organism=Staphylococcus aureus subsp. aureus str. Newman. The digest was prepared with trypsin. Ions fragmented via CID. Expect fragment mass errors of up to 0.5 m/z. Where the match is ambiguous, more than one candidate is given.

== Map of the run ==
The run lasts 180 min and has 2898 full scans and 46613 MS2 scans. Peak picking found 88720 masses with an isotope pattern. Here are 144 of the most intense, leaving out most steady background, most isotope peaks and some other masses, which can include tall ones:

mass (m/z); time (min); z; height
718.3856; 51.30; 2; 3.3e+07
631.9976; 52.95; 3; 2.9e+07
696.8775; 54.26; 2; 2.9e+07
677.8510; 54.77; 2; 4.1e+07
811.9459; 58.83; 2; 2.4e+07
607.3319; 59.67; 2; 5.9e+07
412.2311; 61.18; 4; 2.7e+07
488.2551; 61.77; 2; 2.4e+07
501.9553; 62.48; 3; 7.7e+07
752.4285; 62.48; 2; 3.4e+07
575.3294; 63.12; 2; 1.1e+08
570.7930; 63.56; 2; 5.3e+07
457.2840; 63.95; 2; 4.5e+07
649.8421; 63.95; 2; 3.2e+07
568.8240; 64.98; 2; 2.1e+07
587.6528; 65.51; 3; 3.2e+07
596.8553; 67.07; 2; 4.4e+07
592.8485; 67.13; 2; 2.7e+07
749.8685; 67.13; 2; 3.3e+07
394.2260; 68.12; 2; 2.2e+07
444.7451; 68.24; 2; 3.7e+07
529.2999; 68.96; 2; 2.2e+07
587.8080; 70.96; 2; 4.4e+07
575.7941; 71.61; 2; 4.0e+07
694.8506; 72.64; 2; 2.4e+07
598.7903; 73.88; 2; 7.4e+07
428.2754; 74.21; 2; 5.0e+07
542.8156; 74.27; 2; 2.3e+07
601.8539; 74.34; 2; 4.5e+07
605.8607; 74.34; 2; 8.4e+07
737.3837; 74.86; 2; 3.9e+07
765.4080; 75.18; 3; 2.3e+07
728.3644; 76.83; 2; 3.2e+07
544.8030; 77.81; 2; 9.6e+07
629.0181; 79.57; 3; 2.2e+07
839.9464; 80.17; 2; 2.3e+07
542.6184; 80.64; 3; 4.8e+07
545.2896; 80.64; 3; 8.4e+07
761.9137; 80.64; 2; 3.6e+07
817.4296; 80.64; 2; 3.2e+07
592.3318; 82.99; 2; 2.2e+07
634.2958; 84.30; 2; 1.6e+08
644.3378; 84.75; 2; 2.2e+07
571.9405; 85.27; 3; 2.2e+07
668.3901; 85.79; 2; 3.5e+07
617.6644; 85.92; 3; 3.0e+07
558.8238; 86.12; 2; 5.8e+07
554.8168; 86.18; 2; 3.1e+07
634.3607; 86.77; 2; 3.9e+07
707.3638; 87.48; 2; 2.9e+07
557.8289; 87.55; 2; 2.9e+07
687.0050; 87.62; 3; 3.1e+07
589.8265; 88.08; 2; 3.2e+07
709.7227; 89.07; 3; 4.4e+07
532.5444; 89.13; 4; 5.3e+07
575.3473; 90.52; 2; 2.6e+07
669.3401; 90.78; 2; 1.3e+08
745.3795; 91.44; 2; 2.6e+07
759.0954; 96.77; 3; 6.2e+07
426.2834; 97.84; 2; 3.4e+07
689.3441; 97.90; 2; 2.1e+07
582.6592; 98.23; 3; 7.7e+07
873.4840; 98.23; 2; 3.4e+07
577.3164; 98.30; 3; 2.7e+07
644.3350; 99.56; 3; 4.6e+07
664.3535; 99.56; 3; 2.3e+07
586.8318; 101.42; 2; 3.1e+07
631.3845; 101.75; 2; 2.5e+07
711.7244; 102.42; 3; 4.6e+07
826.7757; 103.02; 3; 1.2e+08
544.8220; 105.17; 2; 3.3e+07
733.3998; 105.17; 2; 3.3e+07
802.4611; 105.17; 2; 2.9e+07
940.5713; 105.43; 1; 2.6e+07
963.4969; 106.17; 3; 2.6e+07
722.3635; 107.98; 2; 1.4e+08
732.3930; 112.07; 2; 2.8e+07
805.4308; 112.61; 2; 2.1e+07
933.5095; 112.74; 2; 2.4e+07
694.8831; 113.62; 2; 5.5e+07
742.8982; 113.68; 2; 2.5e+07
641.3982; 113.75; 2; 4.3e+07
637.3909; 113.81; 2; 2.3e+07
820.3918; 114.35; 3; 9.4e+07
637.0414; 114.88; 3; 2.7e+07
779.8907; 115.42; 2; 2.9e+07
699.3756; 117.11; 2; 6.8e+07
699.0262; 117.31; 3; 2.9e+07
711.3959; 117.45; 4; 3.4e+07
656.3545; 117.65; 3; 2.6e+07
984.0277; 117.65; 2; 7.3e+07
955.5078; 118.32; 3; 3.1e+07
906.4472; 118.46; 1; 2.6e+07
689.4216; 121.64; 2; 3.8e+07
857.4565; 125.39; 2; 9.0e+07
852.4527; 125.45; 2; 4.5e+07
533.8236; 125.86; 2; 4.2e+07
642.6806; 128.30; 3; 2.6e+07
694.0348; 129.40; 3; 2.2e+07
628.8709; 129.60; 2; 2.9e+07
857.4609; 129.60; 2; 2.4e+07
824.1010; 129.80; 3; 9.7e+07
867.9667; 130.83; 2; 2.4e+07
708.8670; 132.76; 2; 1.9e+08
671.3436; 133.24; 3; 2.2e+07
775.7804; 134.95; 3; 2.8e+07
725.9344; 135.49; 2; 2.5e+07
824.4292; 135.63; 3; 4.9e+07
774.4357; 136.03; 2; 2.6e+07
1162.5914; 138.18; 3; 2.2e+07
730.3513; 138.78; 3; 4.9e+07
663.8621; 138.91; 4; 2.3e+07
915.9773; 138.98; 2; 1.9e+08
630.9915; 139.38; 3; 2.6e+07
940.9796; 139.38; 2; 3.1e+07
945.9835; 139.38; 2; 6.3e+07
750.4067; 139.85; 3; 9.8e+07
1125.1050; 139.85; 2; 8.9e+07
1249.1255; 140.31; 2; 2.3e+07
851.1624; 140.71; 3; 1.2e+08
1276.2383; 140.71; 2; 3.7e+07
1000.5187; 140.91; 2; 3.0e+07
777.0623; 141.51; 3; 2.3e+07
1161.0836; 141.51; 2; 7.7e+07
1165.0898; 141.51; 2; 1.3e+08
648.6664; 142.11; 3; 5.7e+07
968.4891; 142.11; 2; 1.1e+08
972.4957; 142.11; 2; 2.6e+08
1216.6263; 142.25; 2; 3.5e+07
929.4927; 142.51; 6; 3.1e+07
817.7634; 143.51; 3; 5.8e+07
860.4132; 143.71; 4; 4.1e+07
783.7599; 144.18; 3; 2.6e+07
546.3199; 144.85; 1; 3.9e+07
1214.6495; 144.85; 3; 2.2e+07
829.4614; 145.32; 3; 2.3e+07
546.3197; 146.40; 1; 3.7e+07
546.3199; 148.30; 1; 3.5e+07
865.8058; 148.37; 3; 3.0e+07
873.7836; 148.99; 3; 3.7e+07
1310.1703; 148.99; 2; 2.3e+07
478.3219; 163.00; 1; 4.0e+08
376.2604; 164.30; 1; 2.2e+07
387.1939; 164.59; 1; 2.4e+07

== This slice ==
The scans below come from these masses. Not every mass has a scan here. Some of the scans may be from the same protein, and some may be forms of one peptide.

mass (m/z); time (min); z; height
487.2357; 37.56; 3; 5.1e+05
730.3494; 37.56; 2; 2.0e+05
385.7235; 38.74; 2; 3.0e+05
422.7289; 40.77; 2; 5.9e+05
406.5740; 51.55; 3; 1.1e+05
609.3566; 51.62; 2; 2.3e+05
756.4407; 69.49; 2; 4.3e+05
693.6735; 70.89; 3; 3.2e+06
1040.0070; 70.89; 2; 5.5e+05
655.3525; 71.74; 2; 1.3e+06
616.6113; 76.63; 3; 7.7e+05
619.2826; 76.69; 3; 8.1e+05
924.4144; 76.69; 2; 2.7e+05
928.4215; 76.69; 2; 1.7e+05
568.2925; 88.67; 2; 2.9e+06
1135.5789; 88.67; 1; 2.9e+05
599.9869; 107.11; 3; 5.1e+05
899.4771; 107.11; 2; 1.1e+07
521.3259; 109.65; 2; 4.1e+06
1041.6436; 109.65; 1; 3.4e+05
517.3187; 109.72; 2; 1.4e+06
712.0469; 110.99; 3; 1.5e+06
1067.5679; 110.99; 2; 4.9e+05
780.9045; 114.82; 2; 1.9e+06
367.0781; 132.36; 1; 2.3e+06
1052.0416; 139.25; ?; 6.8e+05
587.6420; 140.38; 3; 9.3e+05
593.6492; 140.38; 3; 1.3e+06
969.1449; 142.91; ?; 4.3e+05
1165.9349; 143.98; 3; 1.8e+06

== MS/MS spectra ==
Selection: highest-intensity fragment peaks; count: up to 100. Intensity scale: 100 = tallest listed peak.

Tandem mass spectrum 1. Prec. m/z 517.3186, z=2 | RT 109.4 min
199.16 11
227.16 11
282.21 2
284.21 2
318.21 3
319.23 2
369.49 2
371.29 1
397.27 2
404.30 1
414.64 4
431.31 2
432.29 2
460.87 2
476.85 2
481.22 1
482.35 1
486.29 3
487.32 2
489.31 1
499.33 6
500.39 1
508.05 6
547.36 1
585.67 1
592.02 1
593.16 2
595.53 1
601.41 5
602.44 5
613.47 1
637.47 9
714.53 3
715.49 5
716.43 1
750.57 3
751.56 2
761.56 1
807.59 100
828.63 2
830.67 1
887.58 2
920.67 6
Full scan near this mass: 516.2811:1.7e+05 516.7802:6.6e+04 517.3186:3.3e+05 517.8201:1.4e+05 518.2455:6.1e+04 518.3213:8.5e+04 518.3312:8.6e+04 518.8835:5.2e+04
Matched peaks:
- 199.16: a2
- 227.16: b2
- 284.21: b3
- 460.87: y8++
- 637.47: y5
- 750.57: y6
- 807.59: y7
- 887.58: b8
- 920.67: y8
Match: ILGIDLYVK
Confidence: very likely
Runners-up: n/a

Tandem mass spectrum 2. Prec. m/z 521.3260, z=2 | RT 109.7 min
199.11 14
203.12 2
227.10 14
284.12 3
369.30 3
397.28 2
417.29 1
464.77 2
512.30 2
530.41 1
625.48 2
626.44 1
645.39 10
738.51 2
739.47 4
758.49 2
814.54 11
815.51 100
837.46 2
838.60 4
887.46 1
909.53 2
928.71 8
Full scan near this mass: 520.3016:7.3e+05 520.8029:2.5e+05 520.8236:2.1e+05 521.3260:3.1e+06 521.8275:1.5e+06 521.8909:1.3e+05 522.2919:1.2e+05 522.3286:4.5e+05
Relative to scan 1, this peptide measures about 8.01 Da heavier. The peaks in common include scan 1's b2, b3 and b8. Shifted by that mass, divided by the ion's charge: that scan's y5 to 645.39, y6 to 758.49, y7 to 815.51, y8 to 928.71, y8++ to 464.77.
Matched peaks:
- 199.11: a2
- 227.10: b2
- 284.12: b3
- 369.30: a4
- 397.28: b4
- 417.29: y3
- 464.77: y8++
- 625.48: b6
- 645.39: y5
- 758.49: y6
- 815.51: y7
- 887.46: b8
- 928.71: y8
Match: ILGIDLYVK[Label:13C(6)15N(2)]
Confidence: near certain
Runners-up: n/a

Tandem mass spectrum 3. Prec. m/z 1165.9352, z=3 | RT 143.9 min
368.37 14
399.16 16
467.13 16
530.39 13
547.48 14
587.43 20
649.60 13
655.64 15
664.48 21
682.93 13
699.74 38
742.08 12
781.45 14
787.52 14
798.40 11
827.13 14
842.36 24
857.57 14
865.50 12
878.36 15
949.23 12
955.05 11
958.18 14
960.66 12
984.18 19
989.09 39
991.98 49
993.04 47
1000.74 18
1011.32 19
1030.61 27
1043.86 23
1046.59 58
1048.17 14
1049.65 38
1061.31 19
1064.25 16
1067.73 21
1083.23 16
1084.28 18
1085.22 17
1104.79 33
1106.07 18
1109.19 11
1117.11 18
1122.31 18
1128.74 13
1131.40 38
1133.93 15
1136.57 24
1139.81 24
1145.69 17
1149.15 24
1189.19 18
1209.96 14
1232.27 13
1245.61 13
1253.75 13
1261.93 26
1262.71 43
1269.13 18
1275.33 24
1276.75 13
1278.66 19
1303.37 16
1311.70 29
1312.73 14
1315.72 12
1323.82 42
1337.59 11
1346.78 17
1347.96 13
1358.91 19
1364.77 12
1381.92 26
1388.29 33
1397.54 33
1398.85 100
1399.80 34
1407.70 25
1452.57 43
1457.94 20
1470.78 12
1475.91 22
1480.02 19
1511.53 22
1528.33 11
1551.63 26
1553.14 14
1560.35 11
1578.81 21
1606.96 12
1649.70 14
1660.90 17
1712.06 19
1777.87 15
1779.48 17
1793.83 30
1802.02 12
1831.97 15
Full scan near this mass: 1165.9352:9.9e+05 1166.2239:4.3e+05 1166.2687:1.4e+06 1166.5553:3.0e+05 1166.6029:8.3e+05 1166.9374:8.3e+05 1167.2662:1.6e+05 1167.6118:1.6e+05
Matched peaks:
- 699.74: y13++
- 960.66: y8
- 984.18: b19-H2O++
- 1011.32: y19++
- 1046.59: y20++
- 1049.65: b20++
- 1139.81: y22++
- 1145.69: y10
- 1253.75: y24++
- 1381.92: y26++
- 1398.85: y13
- 1399.80: y13 M+1
- 1452.57: b29-H2O++
Match: TGSFEIVQQLDGEAPDILAIPVGNAGNITAYWK[Label:13C(6)15N(2)]
Confidence: toss-up
Runners-up: n/a

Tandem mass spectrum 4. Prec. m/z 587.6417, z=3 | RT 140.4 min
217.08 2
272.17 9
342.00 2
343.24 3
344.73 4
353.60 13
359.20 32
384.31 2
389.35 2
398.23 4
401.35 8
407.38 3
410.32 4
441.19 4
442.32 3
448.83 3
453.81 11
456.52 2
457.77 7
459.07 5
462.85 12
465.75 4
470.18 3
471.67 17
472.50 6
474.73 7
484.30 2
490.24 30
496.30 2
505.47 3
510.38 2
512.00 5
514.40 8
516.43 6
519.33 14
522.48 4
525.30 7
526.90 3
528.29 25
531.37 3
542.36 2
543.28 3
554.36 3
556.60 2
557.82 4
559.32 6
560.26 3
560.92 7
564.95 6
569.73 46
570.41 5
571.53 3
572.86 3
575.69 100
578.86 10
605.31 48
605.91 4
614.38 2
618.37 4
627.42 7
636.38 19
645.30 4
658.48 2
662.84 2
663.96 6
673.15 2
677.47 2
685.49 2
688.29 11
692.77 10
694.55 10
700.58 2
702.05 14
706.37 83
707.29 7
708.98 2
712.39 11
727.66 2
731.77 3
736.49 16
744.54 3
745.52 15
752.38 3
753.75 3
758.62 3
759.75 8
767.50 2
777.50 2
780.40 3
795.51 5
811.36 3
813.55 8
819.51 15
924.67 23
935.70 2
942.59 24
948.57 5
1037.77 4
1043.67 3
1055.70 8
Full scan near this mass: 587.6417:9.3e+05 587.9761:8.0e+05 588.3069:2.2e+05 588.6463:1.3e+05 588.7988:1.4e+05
Matched peaks:
- 272.17: y2
- 343.24: a3
- 353.60: y6++
- 359.20: y3
- 401.35: y7-H2O++
- 462.85: b8-H2O++
- 471.67: b8++
- 474.73: y8++
- 490.24: y4
- 519.33: b9-H2O++
- 525.30: y9++
- 528.29: b9++
- 569.73: b10-H2O++
- 578.86: b10++
- 605.31: y5
- 636.38: b11++
- 688.29: y6-H2O
- 702.05: b12++
- 706.37: y6
- 707.29: y6 M+1
- 712.39: b6
- 736.49: b13-H2O++
- 745.52: b13++
- 759.75: y13++
- 813.55: b7
- 819.51: y7
- 942.59: b8
- 1055.70: b9
Match: ELKDLLTEITDMSPR
Confidence: near certain
Runners-up: n/a

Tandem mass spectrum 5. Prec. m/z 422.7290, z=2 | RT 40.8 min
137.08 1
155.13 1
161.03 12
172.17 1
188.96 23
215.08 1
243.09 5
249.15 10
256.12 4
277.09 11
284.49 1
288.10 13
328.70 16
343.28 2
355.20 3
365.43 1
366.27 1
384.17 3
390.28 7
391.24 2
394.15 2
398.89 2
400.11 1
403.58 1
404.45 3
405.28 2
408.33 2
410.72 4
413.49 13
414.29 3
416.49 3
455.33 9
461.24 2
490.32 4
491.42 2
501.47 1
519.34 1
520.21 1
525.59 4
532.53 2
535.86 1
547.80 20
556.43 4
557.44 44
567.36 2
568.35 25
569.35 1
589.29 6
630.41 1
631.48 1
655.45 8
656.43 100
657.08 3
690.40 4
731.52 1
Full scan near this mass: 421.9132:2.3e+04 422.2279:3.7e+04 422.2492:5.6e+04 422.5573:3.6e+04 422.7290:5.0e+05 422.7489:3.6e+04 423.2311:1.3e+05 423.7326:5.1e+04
Matched peaks:
- 161.03: a2
- 188.96: b2
- 256.12: y2
- 288.10: b3
- 328.70: y6++
- 355.20: y3
- 408.33: y4-H2O
- 413.49: parent-H2O++
- 490.32: b5
- 557.44: y5
- 589.29: b6
- 656.43: y6
- 690.40: b7
Match: GMVMAVTK[Label:13C(6)15N(2)]
Confidence: near certain
Runners-up: n/a

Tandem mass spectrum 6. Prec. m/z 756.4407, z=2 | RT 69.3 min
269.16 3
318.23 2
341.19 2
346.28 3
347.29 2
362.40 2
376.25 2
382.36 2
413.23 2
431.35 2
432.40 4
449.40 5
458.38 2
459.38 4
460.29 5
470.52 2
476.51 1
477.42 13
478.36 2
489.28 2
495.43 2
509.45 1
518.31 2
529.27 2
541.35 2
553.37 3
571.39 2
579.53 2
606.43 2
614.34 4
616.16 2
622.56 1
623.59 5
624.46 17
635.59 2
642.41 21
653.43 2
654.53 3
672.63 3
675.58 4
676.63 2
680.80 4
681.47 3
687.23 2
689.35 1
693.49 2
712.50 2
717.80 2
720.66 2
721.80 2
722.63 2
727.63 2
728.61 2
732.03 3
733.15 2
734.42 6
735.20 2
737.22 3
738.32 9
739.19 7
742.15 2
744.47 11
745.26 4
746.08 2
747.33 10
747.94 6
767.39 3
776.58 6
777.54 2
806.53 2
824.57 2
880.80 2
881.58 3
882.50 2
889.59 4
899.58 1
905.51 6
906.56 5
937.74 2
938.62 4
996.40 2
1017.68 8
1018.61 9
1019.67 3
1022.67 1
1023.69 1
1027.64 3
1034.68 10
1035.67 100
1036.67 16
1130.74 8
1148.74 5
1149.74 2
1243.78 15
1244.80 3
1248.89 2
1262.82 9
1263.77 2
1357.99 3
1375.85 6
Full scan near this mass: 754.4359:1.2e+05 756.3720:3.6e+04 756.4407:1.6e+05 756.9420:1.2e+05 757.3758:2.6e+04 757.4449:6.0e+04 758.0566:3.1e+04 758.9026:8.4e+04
Matched peaks:
- 269.16: y2
- 346.28: b3-H2O
- 382.36: y3
- 449.40: a4
- 459.38: b4-H2O
- 477.42: b4
- 495.43: y4
- 606.43: y5-NH3
- 623.59: y5
- 747.33: parent-H2O++
- 881.58: y7
- 882.50: y7 M+1
- 889.59: b8
- 938.62: y8
- 1018.61: y9-NH3
- 1019.67: y9-NH3 M+1
- 1035.67: y9
- 1036.67: y9 M+1
- 1148.74: y10
- 1149.74: y10 M+1
- 1243.78: b11
- 1262.82: y11
- 1263.77: y11 M+1
- 1375.85: y12
Match: K[Label:13C(6)15N(2)]LNIPGEEQLINK[Label:13C(6)15N(2)]
Confidence: near certain
Runners-up: n/a

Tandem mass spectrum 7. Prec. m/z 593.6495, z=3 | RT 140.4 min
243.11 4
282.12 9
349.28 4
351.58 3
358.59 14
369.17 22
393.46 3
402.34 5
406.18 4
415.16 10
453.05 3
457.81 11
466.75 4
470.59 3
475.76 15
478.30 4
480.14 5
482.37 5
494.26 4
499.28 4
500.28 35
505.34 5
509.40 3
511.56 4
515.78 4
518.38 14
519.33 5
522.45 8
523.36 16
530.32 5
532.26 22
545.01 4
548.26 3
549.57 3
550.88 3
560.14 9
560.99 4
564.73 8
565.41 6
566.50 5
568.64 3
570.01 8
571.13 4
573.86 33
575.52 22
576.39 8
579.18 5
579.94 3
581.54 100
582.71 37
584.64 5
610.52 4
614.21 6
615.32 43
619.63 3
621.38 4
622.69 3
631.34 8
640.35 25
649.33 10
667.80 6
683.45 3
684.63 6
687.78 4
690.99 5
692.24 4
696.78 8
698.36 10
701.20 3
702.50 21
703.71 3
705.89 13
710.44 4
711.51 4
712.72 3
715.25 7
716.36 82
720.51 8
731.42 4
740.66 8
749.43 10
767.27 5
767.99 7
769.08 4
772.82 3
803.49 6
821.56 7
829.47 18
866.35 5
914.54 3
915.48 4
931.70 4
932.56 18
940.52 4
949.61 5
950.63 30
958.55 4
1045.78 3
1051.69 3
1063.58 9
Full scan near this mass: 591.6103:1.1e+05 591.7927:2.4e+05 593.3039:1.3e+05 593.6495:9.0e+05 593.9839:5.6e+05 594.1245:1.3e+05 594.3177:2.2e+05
Matched peaks:
- 243.11: b2
- 282.12: y2
- 369.17: y3
- 415.16: y7++
- 475.76: b8++
- 494.26: b4
- 500.28: y4
- 523.36: b9-H2O++
- 530.32: y9++
- 532.26: b9++
- 573.86: b10-H2O++
- 615.32: y5
- 640.35: b11++
- 698.36: y6-H2O
- 702.50: b6-H2O
- 705.89: b12++
- 716.36: y6
- 720.51: b6
- 749.43: b13++
- 821.56: b7
- 829.47: y7
- 932.56: b8-H2O
- 950.63: b8
- 958.55: y8
- 1063.58: b9
Match: ELK[Label:13C(6)15N(2)]DLLTEITDMSPR[Label:13C(6)15N(4)]
Confidence: near certain
Runners-up: n/a

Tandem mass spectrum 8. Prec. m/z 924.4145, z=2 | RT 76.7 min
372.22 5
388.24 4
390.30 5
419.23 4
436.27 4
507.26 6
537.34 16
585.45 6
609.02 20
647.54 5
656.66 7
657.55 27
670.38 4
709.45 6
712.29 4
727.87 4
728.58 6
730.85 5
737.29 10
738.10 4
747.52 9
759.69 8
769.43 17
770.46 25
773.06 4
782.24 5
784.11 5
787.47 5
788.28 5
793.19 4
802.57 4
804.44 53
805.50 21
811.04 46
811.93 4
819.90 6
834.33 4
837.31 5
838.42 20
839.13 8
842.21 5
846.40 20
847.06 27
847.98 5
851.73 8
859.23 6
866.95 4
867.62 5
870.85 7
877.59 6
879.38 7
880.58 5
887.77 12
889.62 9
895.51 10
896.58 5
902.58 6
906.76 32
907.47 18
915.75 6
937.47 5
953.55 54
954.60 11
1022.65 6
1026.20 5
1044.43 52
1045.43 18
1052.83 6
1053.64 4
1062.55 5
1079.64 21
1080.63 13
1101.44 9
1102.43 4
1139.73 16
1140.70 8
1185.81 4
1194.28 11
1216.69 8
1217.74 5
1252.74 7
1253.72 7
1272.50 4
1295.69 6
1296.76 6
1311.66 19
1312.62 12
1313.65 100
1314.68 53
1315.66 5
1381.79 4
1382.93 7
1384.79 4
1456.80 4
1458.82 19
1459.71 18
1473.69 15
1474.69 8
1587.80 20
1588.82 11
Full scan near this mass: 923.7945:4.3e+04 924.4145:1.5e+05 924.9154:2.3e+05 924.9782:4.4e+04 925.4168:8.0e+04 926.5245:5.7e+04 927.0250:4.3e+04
Matched peaks:
- 372.22: y3-H2O
- 390.30: y3
- 507.26: a5
- 537.34: y4
- 609.02: y10++
- 657.55: y11++
- 737.29: y12++
- 747.52: y6
- 769.43: b7
- 787.47: y7-NH3
- 804.44: y7
- 805.50: y7 M+1
- 811.04: y13++
- 846.40: y14++
- 902.58: y8-NH3
- 1044.43: b9
- 1045.43: b9 M+1
- 1062.55: y9-NH3
- 1079.64: y9
- 1080.63: y9 M+1
- 1101.44: b10
- 1102.43: b10 M+1
- 1216.69: y10
- 1217.74: y10 M+1
- 1295.69: y11-H2O
- 1296.76: y11-H2O M+1
- 1311.66: b12
- 1312.62: b12 M+1
- 1313.65: y11
- 1314.68: y11 M+1
- 1458.82: b13
- 1459.71: b13 M+1
- 1473.69: y12
- 1474.69: y12 M+1
- 1587.80: b14
- 1588.82: b14 M+1
Match: GVAFC[Carbamidomethyl]PHC[Carbamidomethyl]DGPLFENK
Confidence: near certain
Runners-up: n/a

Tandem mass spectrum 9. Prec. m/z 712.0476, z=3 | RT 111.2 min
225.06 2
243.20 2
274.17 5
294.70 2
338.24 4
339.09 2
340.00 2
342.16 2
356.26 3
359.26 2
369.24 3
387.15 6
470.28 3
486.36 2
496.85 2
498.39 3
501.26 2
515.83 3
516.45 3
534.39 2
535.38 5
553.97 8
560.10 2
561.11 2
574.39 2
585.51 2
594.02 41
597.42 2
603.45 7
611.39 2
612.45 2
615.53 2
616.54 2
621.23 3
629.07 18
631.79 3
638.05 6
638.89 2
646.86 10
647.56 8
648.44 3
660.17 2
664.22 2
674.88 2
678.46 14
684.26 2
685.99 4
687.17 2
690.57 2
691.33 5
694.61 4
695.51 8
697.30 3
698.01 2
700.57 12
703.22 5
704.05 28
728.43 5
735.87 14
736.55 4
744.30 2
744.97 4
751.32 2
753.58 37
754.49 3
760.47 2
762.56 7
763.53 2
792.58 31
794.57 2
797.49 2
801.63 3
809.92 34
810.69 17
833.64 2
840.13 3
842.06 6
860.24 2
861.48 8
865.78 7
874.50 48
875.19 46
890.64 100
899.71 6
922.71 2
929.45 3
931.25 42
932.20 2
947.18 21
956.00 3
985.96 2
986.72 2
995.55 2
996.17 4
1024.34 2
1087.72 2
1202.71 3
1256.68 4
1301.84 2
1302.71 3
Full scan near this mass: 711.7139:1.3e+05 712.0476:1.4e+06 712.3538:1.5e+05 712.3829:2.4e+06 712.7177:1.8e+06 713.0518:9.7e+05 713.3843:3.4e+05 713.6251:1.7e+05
Matched peaks:
- 274.17: b3
- 369.24: b4-H2O
- 387.15: b4
- 553.97: y9++
- 603.45: y10++
- 629.07: b6
- 646.86: y11++
- 704.05: y12++
- 728.43: b7
- 753.58: y13++
- 809.92: y14++
- 833.64: b15++
- 874.50: y15++
- 929.45: b9
- 931.25: y16++
- 995.55: y17++
Match: SGEIELVNSVNPFR[Label:13C(6)15N(4)]IEGQK[Label:13C(6)15N(2)]
Confidence: near certain
Runners-up: n/a

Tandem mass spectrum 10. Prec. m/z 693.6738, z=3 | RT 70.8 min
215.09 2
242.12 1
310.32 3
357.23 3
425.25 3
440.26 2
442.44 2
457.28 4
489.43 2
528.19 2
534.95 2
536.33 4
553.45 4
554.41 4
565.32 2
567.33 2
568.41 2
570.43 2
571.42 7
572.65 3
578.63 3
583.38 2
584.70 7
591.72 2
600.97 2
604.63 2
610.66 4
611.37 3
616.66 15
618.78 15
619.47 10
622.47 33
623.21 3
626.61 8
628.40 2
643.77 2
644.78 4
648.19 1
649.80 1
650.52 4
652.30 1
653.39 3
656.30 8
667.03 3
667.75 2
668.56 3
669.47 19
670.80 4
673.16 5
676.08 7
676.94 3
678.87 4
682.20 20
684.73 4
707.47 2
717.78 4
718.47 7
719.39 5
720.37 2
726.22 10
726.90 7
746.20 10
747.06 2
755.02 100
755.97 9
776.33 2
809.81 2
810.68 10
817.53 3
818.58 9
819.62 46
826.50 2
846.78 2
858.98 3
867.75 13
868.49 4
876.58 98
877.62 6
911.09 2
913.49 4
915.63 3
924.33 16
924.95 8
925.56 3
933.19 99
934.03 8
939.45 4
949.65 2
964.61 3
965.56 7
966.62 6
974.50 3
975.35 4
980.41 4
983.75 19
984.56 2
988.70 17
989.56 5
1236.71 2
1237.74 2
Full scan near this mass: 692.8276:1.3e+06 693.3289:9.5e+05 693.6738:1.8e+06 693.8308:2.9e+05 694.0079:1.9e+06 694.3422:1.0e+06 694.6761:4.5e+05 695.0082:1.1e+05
Matched peaks:
- 215.09: b2
- 425.25: b4-NH3
- 442.44: b4
- 571.42: b5
- 618.78: y10++
- 622.47: y16+++
- 656.30: y17+++
- 669.47: y11++
- 726.22: y12++
- 746.20: y13-H2O++ or y13-NH3++
- 755.02: y13++
- 776.33: y6
- 810.68: y14-H2O++ or y14-NH3++
- 819.62: y14++
- 867.75: y15-H2O++ or y15-NH3++
- 876.58: y15++
- 913.49: y7
- 924.33: y16-H2O++ or y16-NH3++
- 933.19: y16++
- 983.75: y17++
- 1236.71: y10
- 1237.74: y10 M+1
Match: LTLNEGNTPLIHC[Carbamidomethyl]ENMSK[Label:13C(6)15N(2)]
Confidence: near certain
Runners-up: n/a

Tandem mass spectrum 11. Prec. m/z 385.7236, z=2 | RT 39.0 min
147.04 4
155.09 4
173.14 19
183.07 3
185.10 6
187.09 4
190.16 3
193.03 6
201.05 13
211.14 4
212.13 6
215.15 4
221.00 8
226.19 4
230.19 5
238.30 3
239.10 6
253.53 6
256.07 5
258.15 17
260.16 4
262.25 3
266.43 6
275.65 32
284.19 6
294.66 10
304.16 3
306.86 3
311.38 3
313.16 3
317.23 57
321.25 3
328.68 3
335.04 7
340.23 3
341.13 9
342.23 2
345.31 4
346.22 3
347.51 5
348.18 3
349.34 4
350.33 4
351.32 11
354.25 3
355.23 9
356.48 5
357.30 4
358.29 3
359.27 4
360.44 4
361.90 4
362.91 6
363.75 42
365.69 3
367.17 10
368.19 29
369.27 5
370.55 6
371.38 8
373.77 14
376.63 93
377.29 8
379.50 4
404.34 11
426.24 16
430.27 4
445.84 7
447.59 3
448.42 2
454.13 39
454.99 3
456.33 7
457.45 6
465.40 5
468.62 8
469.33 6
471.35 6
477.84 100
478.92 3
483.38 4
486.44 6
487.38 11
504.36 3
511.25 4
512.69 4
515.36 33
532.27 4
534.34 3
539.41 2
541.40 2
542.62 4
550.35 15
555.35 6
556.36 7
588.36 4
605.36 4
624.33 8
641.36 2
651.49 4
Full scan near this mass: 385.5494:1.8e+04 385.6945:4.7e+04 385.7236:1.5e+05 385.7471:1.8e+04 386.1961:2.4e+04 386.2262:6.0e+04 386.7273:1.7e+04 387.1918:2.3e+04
Matched peaks:
- 185.10: y1
- 284.19: y2
- 317.23: b3
- 376.63: parent-H2O++
- 454.13: y4
- 454.99: y4 M+1
- 487.38: b5
- 555.35: y5
Match: TNTGIVR[Label:13C(6)15N(4)]
Confidence: very likely
Runners-up: n/a

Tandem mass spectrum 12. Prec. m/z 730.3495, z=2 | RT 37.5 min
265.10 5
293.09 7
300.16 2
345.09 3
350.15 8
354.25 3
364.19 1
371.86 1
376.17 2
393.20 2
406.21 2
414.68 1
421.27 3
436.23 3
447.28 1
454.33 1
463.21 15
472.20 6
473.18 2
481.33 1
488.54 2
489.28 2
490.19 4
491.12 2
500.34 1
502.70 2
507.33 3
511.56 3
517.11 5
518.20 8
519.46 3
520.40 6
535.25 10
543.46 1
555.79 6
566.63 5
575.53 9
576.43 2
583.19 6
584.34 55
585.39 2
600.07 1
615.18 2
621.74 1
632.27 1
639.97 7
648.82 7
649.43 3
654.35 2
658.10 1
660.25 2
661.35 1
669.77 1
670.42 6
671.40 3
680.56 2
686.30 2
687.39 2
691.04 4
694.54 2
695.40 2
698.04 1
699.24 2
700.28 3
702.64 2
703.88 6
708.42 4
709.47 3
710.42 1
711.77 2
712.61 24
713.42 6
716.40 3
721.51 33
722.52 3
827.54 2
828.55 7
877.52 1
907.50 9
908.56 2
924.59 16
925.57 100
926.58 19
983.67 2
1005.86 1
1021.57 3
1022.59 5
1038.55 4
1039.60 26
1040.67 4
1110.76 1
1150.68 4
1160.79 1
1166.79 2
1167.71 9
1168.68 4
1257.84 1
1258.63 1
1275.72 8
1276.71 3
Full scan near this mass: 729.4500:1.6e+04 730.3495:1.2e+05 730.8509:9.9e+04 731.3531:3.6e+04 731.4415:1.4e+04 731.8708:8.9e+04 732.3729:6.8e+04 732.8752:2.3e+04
Matched peaks:
- 265.10: a2
- 293.09: b2
- 300.16: y2
- 350.15: b3
- 393.20: a4
- 421.27: b4
- 436.23: y3
- 463.21: y8++
- 507.33: a5
- 518.20: b5-NH3
- 520.40: y9++
- 535.25: b5
- 575.53: y11-H2O++
- 584.34: y11++
- 670.42: y5
- 671.40: y5 M+1
- 716.40: b7-NH3
- 721.51: parent-H2O++
- 828.55: y7
- 907.50: y8-H2O
- 925.57: y8
- 926.58: y8 M+1
- 1021.57: y9-H2O
- 1022.59: y9-NH3
- 1039.60: y9
- 1040.67: y9 M+1
- 1150.68: y11-NH3
- 1167.71: y11
- 1168.68: y11 M+1
- 1275.72: b12
- 1276.71: b12 M+1
Match: YEGANPTGSFK[Label:13C(6)15N(2)]DR[Label:13C(6)15N(4)]
Confidence: near certain
Runners-up: n/a

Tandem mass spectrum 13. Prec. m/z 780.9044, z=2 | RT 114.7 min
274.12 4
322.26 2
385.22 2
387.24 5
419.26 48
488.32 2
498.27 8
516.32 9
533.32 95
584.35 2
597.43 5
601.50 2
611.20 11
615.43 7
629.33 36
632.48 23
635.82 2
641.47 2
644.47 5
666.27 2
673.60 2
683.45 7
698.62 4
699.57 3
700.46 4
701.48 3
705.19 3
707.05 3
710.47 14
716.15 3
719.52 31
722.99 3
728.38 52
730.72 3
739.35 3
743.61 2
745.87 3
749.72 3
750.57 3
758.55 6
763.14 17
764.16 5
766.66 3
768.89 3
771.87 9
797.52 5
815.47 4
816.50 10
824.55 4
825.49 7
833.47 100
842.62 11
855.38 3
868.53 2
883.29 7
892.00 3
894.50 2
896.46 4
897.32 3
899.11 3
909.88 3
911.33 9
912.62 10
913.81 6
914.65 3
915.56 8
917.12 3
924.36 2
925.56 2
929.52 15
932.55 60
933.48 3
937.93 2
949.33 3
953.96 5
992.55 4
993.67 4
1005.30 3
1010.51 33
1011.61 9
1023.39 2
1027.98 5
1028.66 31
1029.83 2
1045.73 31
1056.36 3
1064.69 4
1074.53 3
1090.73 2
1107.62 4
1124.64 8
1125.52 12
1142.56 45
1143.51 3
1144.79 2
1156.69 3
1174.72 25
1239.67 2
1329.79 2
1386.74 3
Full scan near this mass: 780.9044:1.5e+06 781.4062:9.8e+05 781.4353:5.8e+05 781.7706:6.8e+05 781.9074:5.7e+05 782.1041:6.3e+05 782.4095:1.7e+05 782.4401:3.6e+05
Against scan 9, the neutral mass is about 573.33 Da lighter. Shared peaks include that scan's b3, b4, b6, b7 and b9.
Matched peaks:
- 274.12: b3
- 322.26: y2
- 387.24: b4
- 419.26: y3
- 488.32: a5
- 498.27: b5-H2O
- 516.32: b5
- 533.32: y4
- 615.43: y5-NH3
- 629.33: b6
- 632.48: y5
- 710.47: b7-H2O
- 719.52: y6
- 728.38: b7
- 771.87: parent-H2O++
- 815.47: y7-H2O
- 816.50: y7-NH3
- 824.55: b8-H2O
- 825.49: b8-NH3
- 833.47: y7
- 842.62: b8
- 912.62: b9-NH3
- 913.81: b9-NH3 M+1
- 915.56: y8-NH3
- 929.52: b9
- 932.55: y8
- 933.48: y8 M+1
- 1010.51: b10-H2O
- 1011.61: b10-H2O M+1
- 1028.66: b10
- 1029.83: b10 M+1
- 1045.73: y9
- 1124.64: b11-H2O
- 1125.52: b11-NH3
- 1142.56: b11
- 1143.51: b11 M+1
- 1156.69: y10-H2O
- 1174.72: y10
- 1239.67: b12
- 1386.74: b13
Match: SGEIELVNSVNPFR
Confidence: near certain
Runners-up: n/a

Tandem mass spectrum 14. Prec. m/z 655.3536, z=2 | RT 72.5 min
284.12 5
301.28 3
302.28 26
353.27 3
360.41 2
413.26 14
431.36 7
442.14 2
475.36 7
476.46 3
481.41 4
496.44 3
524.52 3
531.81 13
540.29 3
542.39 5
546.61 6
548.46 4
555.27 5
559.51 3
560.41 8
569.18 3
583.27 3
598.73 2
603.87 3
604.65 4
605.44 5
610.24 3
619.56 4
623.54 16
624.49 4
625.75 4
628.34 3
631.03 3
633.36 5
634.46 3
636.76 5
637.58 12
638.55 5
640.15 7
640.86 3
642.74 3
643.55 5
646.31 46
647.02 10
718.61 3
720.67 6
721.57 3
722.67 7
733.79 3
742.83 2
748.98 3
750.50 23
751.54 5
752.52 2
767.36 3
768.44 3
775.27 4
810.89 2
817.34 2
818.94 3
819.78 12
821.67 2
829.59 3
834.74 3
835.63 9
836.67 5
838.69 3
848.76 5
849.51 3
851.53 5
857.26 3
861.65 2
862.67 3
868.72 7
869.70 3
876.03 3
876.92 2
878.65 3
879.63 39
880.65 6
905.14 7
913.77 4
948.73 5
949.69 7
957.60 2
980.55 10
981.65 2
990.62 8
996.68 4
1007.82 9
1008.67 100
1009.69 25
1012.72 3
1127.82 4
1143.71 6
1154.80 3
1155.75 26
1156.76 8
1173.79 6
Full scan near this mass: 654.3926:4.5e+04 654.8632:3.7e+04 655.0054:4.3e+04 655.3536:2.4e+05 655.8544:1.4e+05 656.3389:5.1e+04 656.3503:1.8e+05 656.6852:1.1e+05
Matched peaks:
- 302.28: y2
- 353.27: b2
- 413.26: y3-H2O
- 431.36: y3
- 481.41: b3
- 542.39: y4-H2O
- 560.41: y4
- 623.54: a5
- 646.31: parent-H2O++
- 750.50: b6
- 751.54: b6 M+1
- 829.59: y7
- 861.65: b7-H2O
- 879.63: b7
- 880.65: b7 M+1
- 957.60: y8
- 980.55: a8
- 990.62: b8-H2O
- 1008.67: b8
- 1009.69: b8 M+1
- 1143.71: y9
- 1155.75: b9
- 1156.76: b9 M+1
Match: R[Label:13C(6)15N(4)]WQGLVEEFK[Label:13C(6)15N(2)]
Confidence: near certain
Runners-up: n/a

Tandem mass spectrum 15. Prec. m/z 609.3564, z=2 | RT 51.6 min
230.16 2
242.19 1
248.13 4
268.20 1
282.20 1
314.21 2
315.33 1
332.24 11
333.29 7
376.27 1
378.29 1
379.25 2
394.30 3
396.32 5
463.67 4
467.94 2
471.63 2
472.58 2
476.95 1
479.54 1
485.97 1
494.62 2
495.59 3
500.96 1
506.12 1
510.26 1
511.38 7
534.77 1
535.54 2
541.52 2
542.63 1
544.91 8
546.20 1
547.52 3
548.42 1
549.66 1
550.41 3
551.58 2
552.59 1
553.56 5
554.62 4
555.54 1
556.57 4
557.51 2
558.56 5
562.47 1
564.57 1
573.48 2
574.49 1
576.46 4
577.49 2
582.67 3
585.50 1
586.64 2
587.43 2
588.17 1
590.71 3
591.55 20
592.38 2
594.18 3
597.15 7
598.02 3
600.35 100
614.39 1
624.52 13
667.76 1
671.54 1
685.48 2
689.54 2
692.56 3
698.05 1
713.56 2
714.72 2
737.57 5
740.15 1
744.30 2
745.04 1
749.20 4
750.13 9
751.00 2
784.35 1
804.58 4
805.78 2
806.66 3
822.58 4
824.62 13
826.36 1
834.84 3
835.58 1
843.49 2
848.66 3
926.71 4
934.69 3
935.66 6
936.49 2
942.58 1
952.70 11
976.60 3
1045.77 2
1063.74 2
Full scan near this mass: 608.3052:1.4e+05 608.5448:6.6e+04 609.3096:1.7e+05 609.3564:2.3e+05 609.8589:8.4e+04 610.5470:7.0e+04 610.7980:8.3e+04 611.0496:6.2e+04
Matched peaks:
- 394.30: b3
- 396.32: y3
- 511.38: y4
- 544.91: y9++
- 576.46: b5-H2O
- 600.35: parent-H2O++
- 624.52: y5
- 737.57: y6
- 804.58: b7-H2O
- 806.66: y7-H2O
- 822.58: b7
- 824.62: y7
- 934.69: y8-H2O
- 935.66: y8-NH3
- 936.49: y8-NH3 M+1
- 952.70: y8
- 1045.77: b9-H2O
- 1063.74: b9
Match: EK[Label:13C(6)15N(2)]QSIIDQIK[Label:13C(6)15N(2)]
Confidence: near certain
Runners-up: n/a

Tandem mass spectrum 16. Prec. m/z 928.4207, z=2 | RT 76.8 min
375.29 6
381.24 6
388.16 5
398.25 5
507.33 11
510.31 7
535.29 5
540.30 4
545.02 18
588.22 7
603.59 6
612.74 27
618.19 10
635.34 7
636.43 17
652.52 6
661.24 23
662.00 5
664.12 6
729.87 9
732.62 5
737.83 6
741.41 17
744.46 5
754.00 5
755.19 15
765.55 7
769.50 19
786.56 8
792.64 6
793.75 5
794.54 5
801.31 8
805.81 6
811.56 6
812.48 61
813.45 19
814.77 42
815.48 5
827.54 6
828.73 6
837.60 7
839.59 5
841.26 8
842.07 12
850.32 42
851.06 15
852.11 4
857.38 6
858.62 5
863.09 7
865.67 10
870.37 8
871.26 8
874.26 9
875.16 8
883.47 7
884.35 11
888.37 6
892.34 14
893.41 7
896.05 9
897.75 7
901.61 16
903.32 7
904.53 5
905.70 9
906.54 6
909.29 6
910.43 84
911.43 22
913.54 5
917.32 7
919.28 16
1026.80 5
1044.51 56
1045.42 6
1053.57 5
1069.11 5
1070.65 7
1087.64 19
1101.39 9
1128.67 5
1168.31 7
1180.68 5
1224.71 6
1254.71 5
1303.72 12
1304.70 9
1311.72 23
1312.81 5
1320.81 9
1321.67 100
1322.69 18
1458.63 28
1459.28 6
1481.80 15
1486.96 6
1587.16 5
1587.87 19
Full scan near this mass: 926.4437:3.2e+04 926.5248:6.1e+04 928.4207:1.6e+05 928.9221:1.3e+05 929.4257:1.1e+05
Against scan 8, this peptide measures about 8.01 Da heavier. Recurring here: scan 8's b7, b9, b10, b12, b13 and b14. Shifted by that mass, divided by the ion's charge: scan 8's y3 to 398.25, y7 to 812.48, y9 to 1087.64, y10 to 1224.71, y10++ to 612.74.
Matched peaks:
- 375.29: b4
- 381.24: y3-NH3
- 398.25: y3
- 507.33: a5
- 535.29: b5
- 612.74: y10++
- 729.87: b13++
- 741.41: a7 or y12++
- 769.50: b7
- 812.48: y7
- 813.45: y7 M+1
- 814.77: y13++
- 850.32: y14++
- 1044.51: b9
- 1045.42: b9 M+1
- 1070.65: y9-NH3
- 1087.64: y9
- 1101.39: b10
- 1180.68: b11-H2O
- 1224.71: y10
- 1303.72: y11-H2O
- 1304.70: y11-H2O M+1
- 1311.72: b12
- 1312.81: b12 M+1
- 1321.67: y11
- 1322.69: y11 M+1
- 1458.63: b13
- 1481.80: y12
- 1587.87: b14
Match: GVAFC[Carbamidomethyl]PHC[Carbamidomethyl]DGPLFENK[Label:13C(6)15N(2)]
Confidence: near certain
Runners-up: n/a

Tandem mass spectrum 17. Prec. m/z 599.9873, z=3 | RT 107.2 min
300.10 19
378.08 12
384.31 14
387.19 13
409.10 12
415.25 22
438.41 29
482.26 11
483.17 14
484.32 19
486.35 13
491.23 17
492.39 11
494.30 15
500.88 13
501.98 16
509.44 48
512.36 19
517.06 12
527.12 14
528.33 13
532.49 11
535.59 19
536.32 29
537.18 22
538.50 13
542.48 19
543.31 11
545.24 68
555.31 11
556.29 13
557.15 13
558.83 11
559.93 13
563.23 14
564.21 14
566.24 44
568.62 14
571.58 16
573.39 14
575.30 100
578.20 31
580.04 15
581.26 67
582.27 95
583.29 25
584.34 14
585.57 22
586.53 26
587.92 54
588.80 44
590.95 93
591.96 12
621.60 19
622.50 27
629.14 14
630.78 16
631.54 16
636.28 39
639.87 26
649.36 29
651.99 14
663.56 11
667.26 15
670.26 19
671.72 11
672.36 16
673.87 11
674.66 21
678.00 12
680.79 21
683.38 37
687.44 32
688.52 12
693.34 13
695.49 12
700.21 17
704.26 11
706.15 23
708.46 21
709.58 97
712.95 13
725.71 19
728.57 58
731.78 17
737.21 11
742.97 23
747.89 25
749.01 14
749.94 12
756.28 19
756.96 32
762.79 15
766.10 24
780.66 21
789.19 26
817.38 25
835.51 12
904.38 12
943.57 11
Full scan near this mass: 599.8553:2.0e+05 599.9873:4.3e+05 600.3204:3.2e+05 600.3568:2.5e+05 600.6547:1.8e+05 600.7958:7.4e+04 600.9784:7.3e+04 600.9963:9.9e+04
Matched peaks:
- 415.25: b4-H2O
- 438.41: y4
- 509.44: y5
- 527.12: y11++
- 545.24: b11++
- 575.30: y12++
- 622.50: y6
- 649.36: b6
- 683.38: y14++
- 709.58: y7
- 756.96: y15++
- 766.10: b16++
- 780.66: y8
- 817.38: b8
- 904.38: b9
Match: EGVFSEPASNASIAGLIK[Label:13C(6)15N(2)]
Confidence: near certain
Runners-up: n/a

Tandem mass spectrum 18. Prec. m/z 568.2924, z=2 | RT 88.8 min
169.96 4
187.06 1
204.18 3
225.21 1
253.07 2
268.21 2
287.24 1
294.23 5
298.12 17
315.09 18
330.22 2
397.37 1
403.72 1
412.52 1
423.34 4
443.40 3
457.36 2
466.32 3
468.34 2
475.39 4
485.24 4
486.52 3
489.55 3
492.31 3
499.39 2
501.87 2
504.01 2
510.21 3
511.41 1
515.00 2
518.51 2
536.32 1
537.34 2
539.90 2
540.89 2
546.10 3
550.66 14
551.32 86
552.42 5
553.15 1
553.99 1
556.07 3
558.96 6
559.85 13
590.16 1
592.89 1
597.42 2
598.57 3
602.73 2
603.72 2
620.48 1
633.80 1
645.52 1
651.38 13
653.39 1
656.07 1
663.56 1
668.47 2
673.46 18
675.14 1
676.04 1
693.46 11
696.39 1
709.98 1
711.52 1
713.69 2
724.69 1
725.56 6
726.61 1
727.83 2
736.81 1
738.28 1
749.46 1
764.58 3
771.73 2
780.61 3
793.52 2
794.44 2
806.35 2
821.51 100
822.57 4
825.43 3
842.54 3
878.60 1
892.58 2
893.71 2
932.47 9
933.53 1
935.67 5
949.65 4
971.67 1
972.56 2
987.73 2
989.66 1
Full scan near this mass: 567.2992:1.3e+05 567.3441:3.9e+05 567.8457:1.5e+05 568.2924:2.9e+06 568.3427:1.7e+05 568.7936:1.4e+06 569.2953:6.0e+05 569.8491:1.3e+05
Matched peaks:
- 294.23: y2
- 298.12: b2-NH3
- 315.09: b2
- 423.34: y3
- 475.39: y8++
- 485.24: b4
- 651.38: y5
- 764.58: y6
- 821.51: y7
- 822.57: y7 M+1
- 825.43: b7-NH3
- 842.54: b7
- 932.47: y8-NH3
- 933.53: y8-NH3 M+1
- 949.65: y8
- 972.56: b8-NH3
Match: WQGLVEEFK
Confidence: near certain
Runners-up: n/a

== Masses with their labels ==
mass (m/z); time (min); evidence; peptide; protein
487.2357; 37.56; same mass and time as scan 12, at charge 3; YEGANPTGSFK[Label:13C(6)15N(2)]DR[Label:13C(6)15N(4)]; thrC
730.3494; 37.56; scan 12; YEGANPTGSFK[Label:13C(6)15N(2)]DR[Label:13C(6)15N(4)]; thrC
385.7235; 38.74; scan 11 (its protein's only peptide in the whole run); TNTGIVR[Label:13C(6)15N(4)]; Nuclease (A0A6B5FBB4) (rests on one peptide)
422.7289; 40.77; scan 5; GMVMAVTK[Label:13C(6)15N(2)]; thrC
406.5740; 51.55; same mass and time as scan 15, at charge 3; EK[Label:13C(6)15N(2)]QSIIDQIK[Label:13C(6)15N(2)]; ahpF
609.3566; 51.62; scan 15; EK[Label:13C(6)15N(2)]QSIIDQIK[Label:13C(6)15N(2)]; ahpF
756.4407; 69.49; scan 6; K[Label:13C(6)15N(2)]LNIPGEEQLINK[Label:13C(6)15N(2)]; ahpF
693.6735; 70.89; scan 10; LTLNEGNTPLIHC[Carbamidomethyl]ENMSK[Label:13C(6)15N(2)]; thrC
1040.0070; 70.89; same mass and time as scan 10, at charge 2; LTLNEGNTPLIHC[Carbamidomethyl]ENMSK[Label:13C(6)15N(2)]; thrC
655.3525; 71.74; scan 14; R[Label:13C(6)15N(4)]WQGLVEEFK[Label:13C(6)15N(2)]; thrC
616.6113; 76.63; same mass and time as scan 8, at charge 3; GVAFC[Carbamidomethyl]PHC[Carbamidomethyl]DGPLFENK; ahpF
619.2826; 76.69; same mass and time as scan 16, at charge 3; GVAFC[Carbamidomethyl]PHC[Carbamidomethyl]DGPLFENK[Label:13C(6)15N(2)]; ahpF
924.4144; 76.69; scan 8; GVAFC[Carbamidomethyl]PHC[Carbamidomethyl]DGPLFENK; ahpF
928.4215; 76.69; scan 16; GVAFC[Carbamidomethyl]PHC[Carbamidomethyl]DGPLFENK[Label:13C(6)15N(2)]; ahpF
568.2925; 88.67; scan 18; WQGLVEEFK; thrC
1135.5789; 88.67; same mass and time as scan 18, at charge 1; WQGLVEEFK; thrC
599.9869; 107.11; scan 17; EGVFSEPASNASIAGLIK[Label:13C(6)15N(2)]; thrC
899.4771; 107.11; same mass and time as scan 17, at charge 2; EGVFSEPASNASIAGLIK[Label:13C(6)15N(2)]; thrC
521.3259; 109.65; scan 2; ILGIDLYVK[Label:13C(6)15N(2)]; thrC
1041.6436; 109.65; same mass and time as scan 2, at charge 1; ILGIDLYVK[Label:13C(6)15N(2)]; thrC
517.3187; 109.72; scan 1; ILGIDLYVK; thrC
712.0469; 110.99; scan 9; SGEIELVNSVNPFR[Label:13C(6)15N(4)]IEGQK[Label:13C(6)15N(2)]; thrC
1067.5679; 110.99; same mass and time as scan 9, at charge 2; SGEIELVNSVNPFR[Label:13C(6)15N(4)]IEGQK[Label:13C(6)15N(2)]; thrC
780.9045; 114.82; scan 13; SGEIELVNSVNPFR; thrC
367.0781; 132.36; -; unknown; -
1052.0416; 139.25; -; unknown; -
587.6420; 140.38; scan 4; ELKDLLTEITDMSPR; a variant or close relative of ahpF
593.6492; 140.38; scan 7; ELK[Label:13C(6)15N(2)]DLLTEITDMSPR[Label:13C(6)15N(4)]; a variant or close relative of ahpF
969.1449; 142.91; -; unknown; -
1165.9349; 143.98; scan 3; TGSFEIVQQLDGEAPDILAIPVGNAGNITAYWK[Label:13C(6)15N(2)] (uncertain); thrC, if the peptide is right

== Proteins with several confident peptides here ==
- Scans 1, 2, 5, 9, 10, 12, 13, 14, 17 and 18: 9 peptides of Threonine synthase (thrC, A0A0H3KG89). These scans cover residues 3-12, 24-71, 147-165 and 282-299 of its 353 residues. Scan 3 may belong here too.
- Scans 4, 6, 7, 8, 15 and 16: 4 peptides of Alkyl hydroperoxide reductase subunit F (ahpF, P66012) or of its close relatives.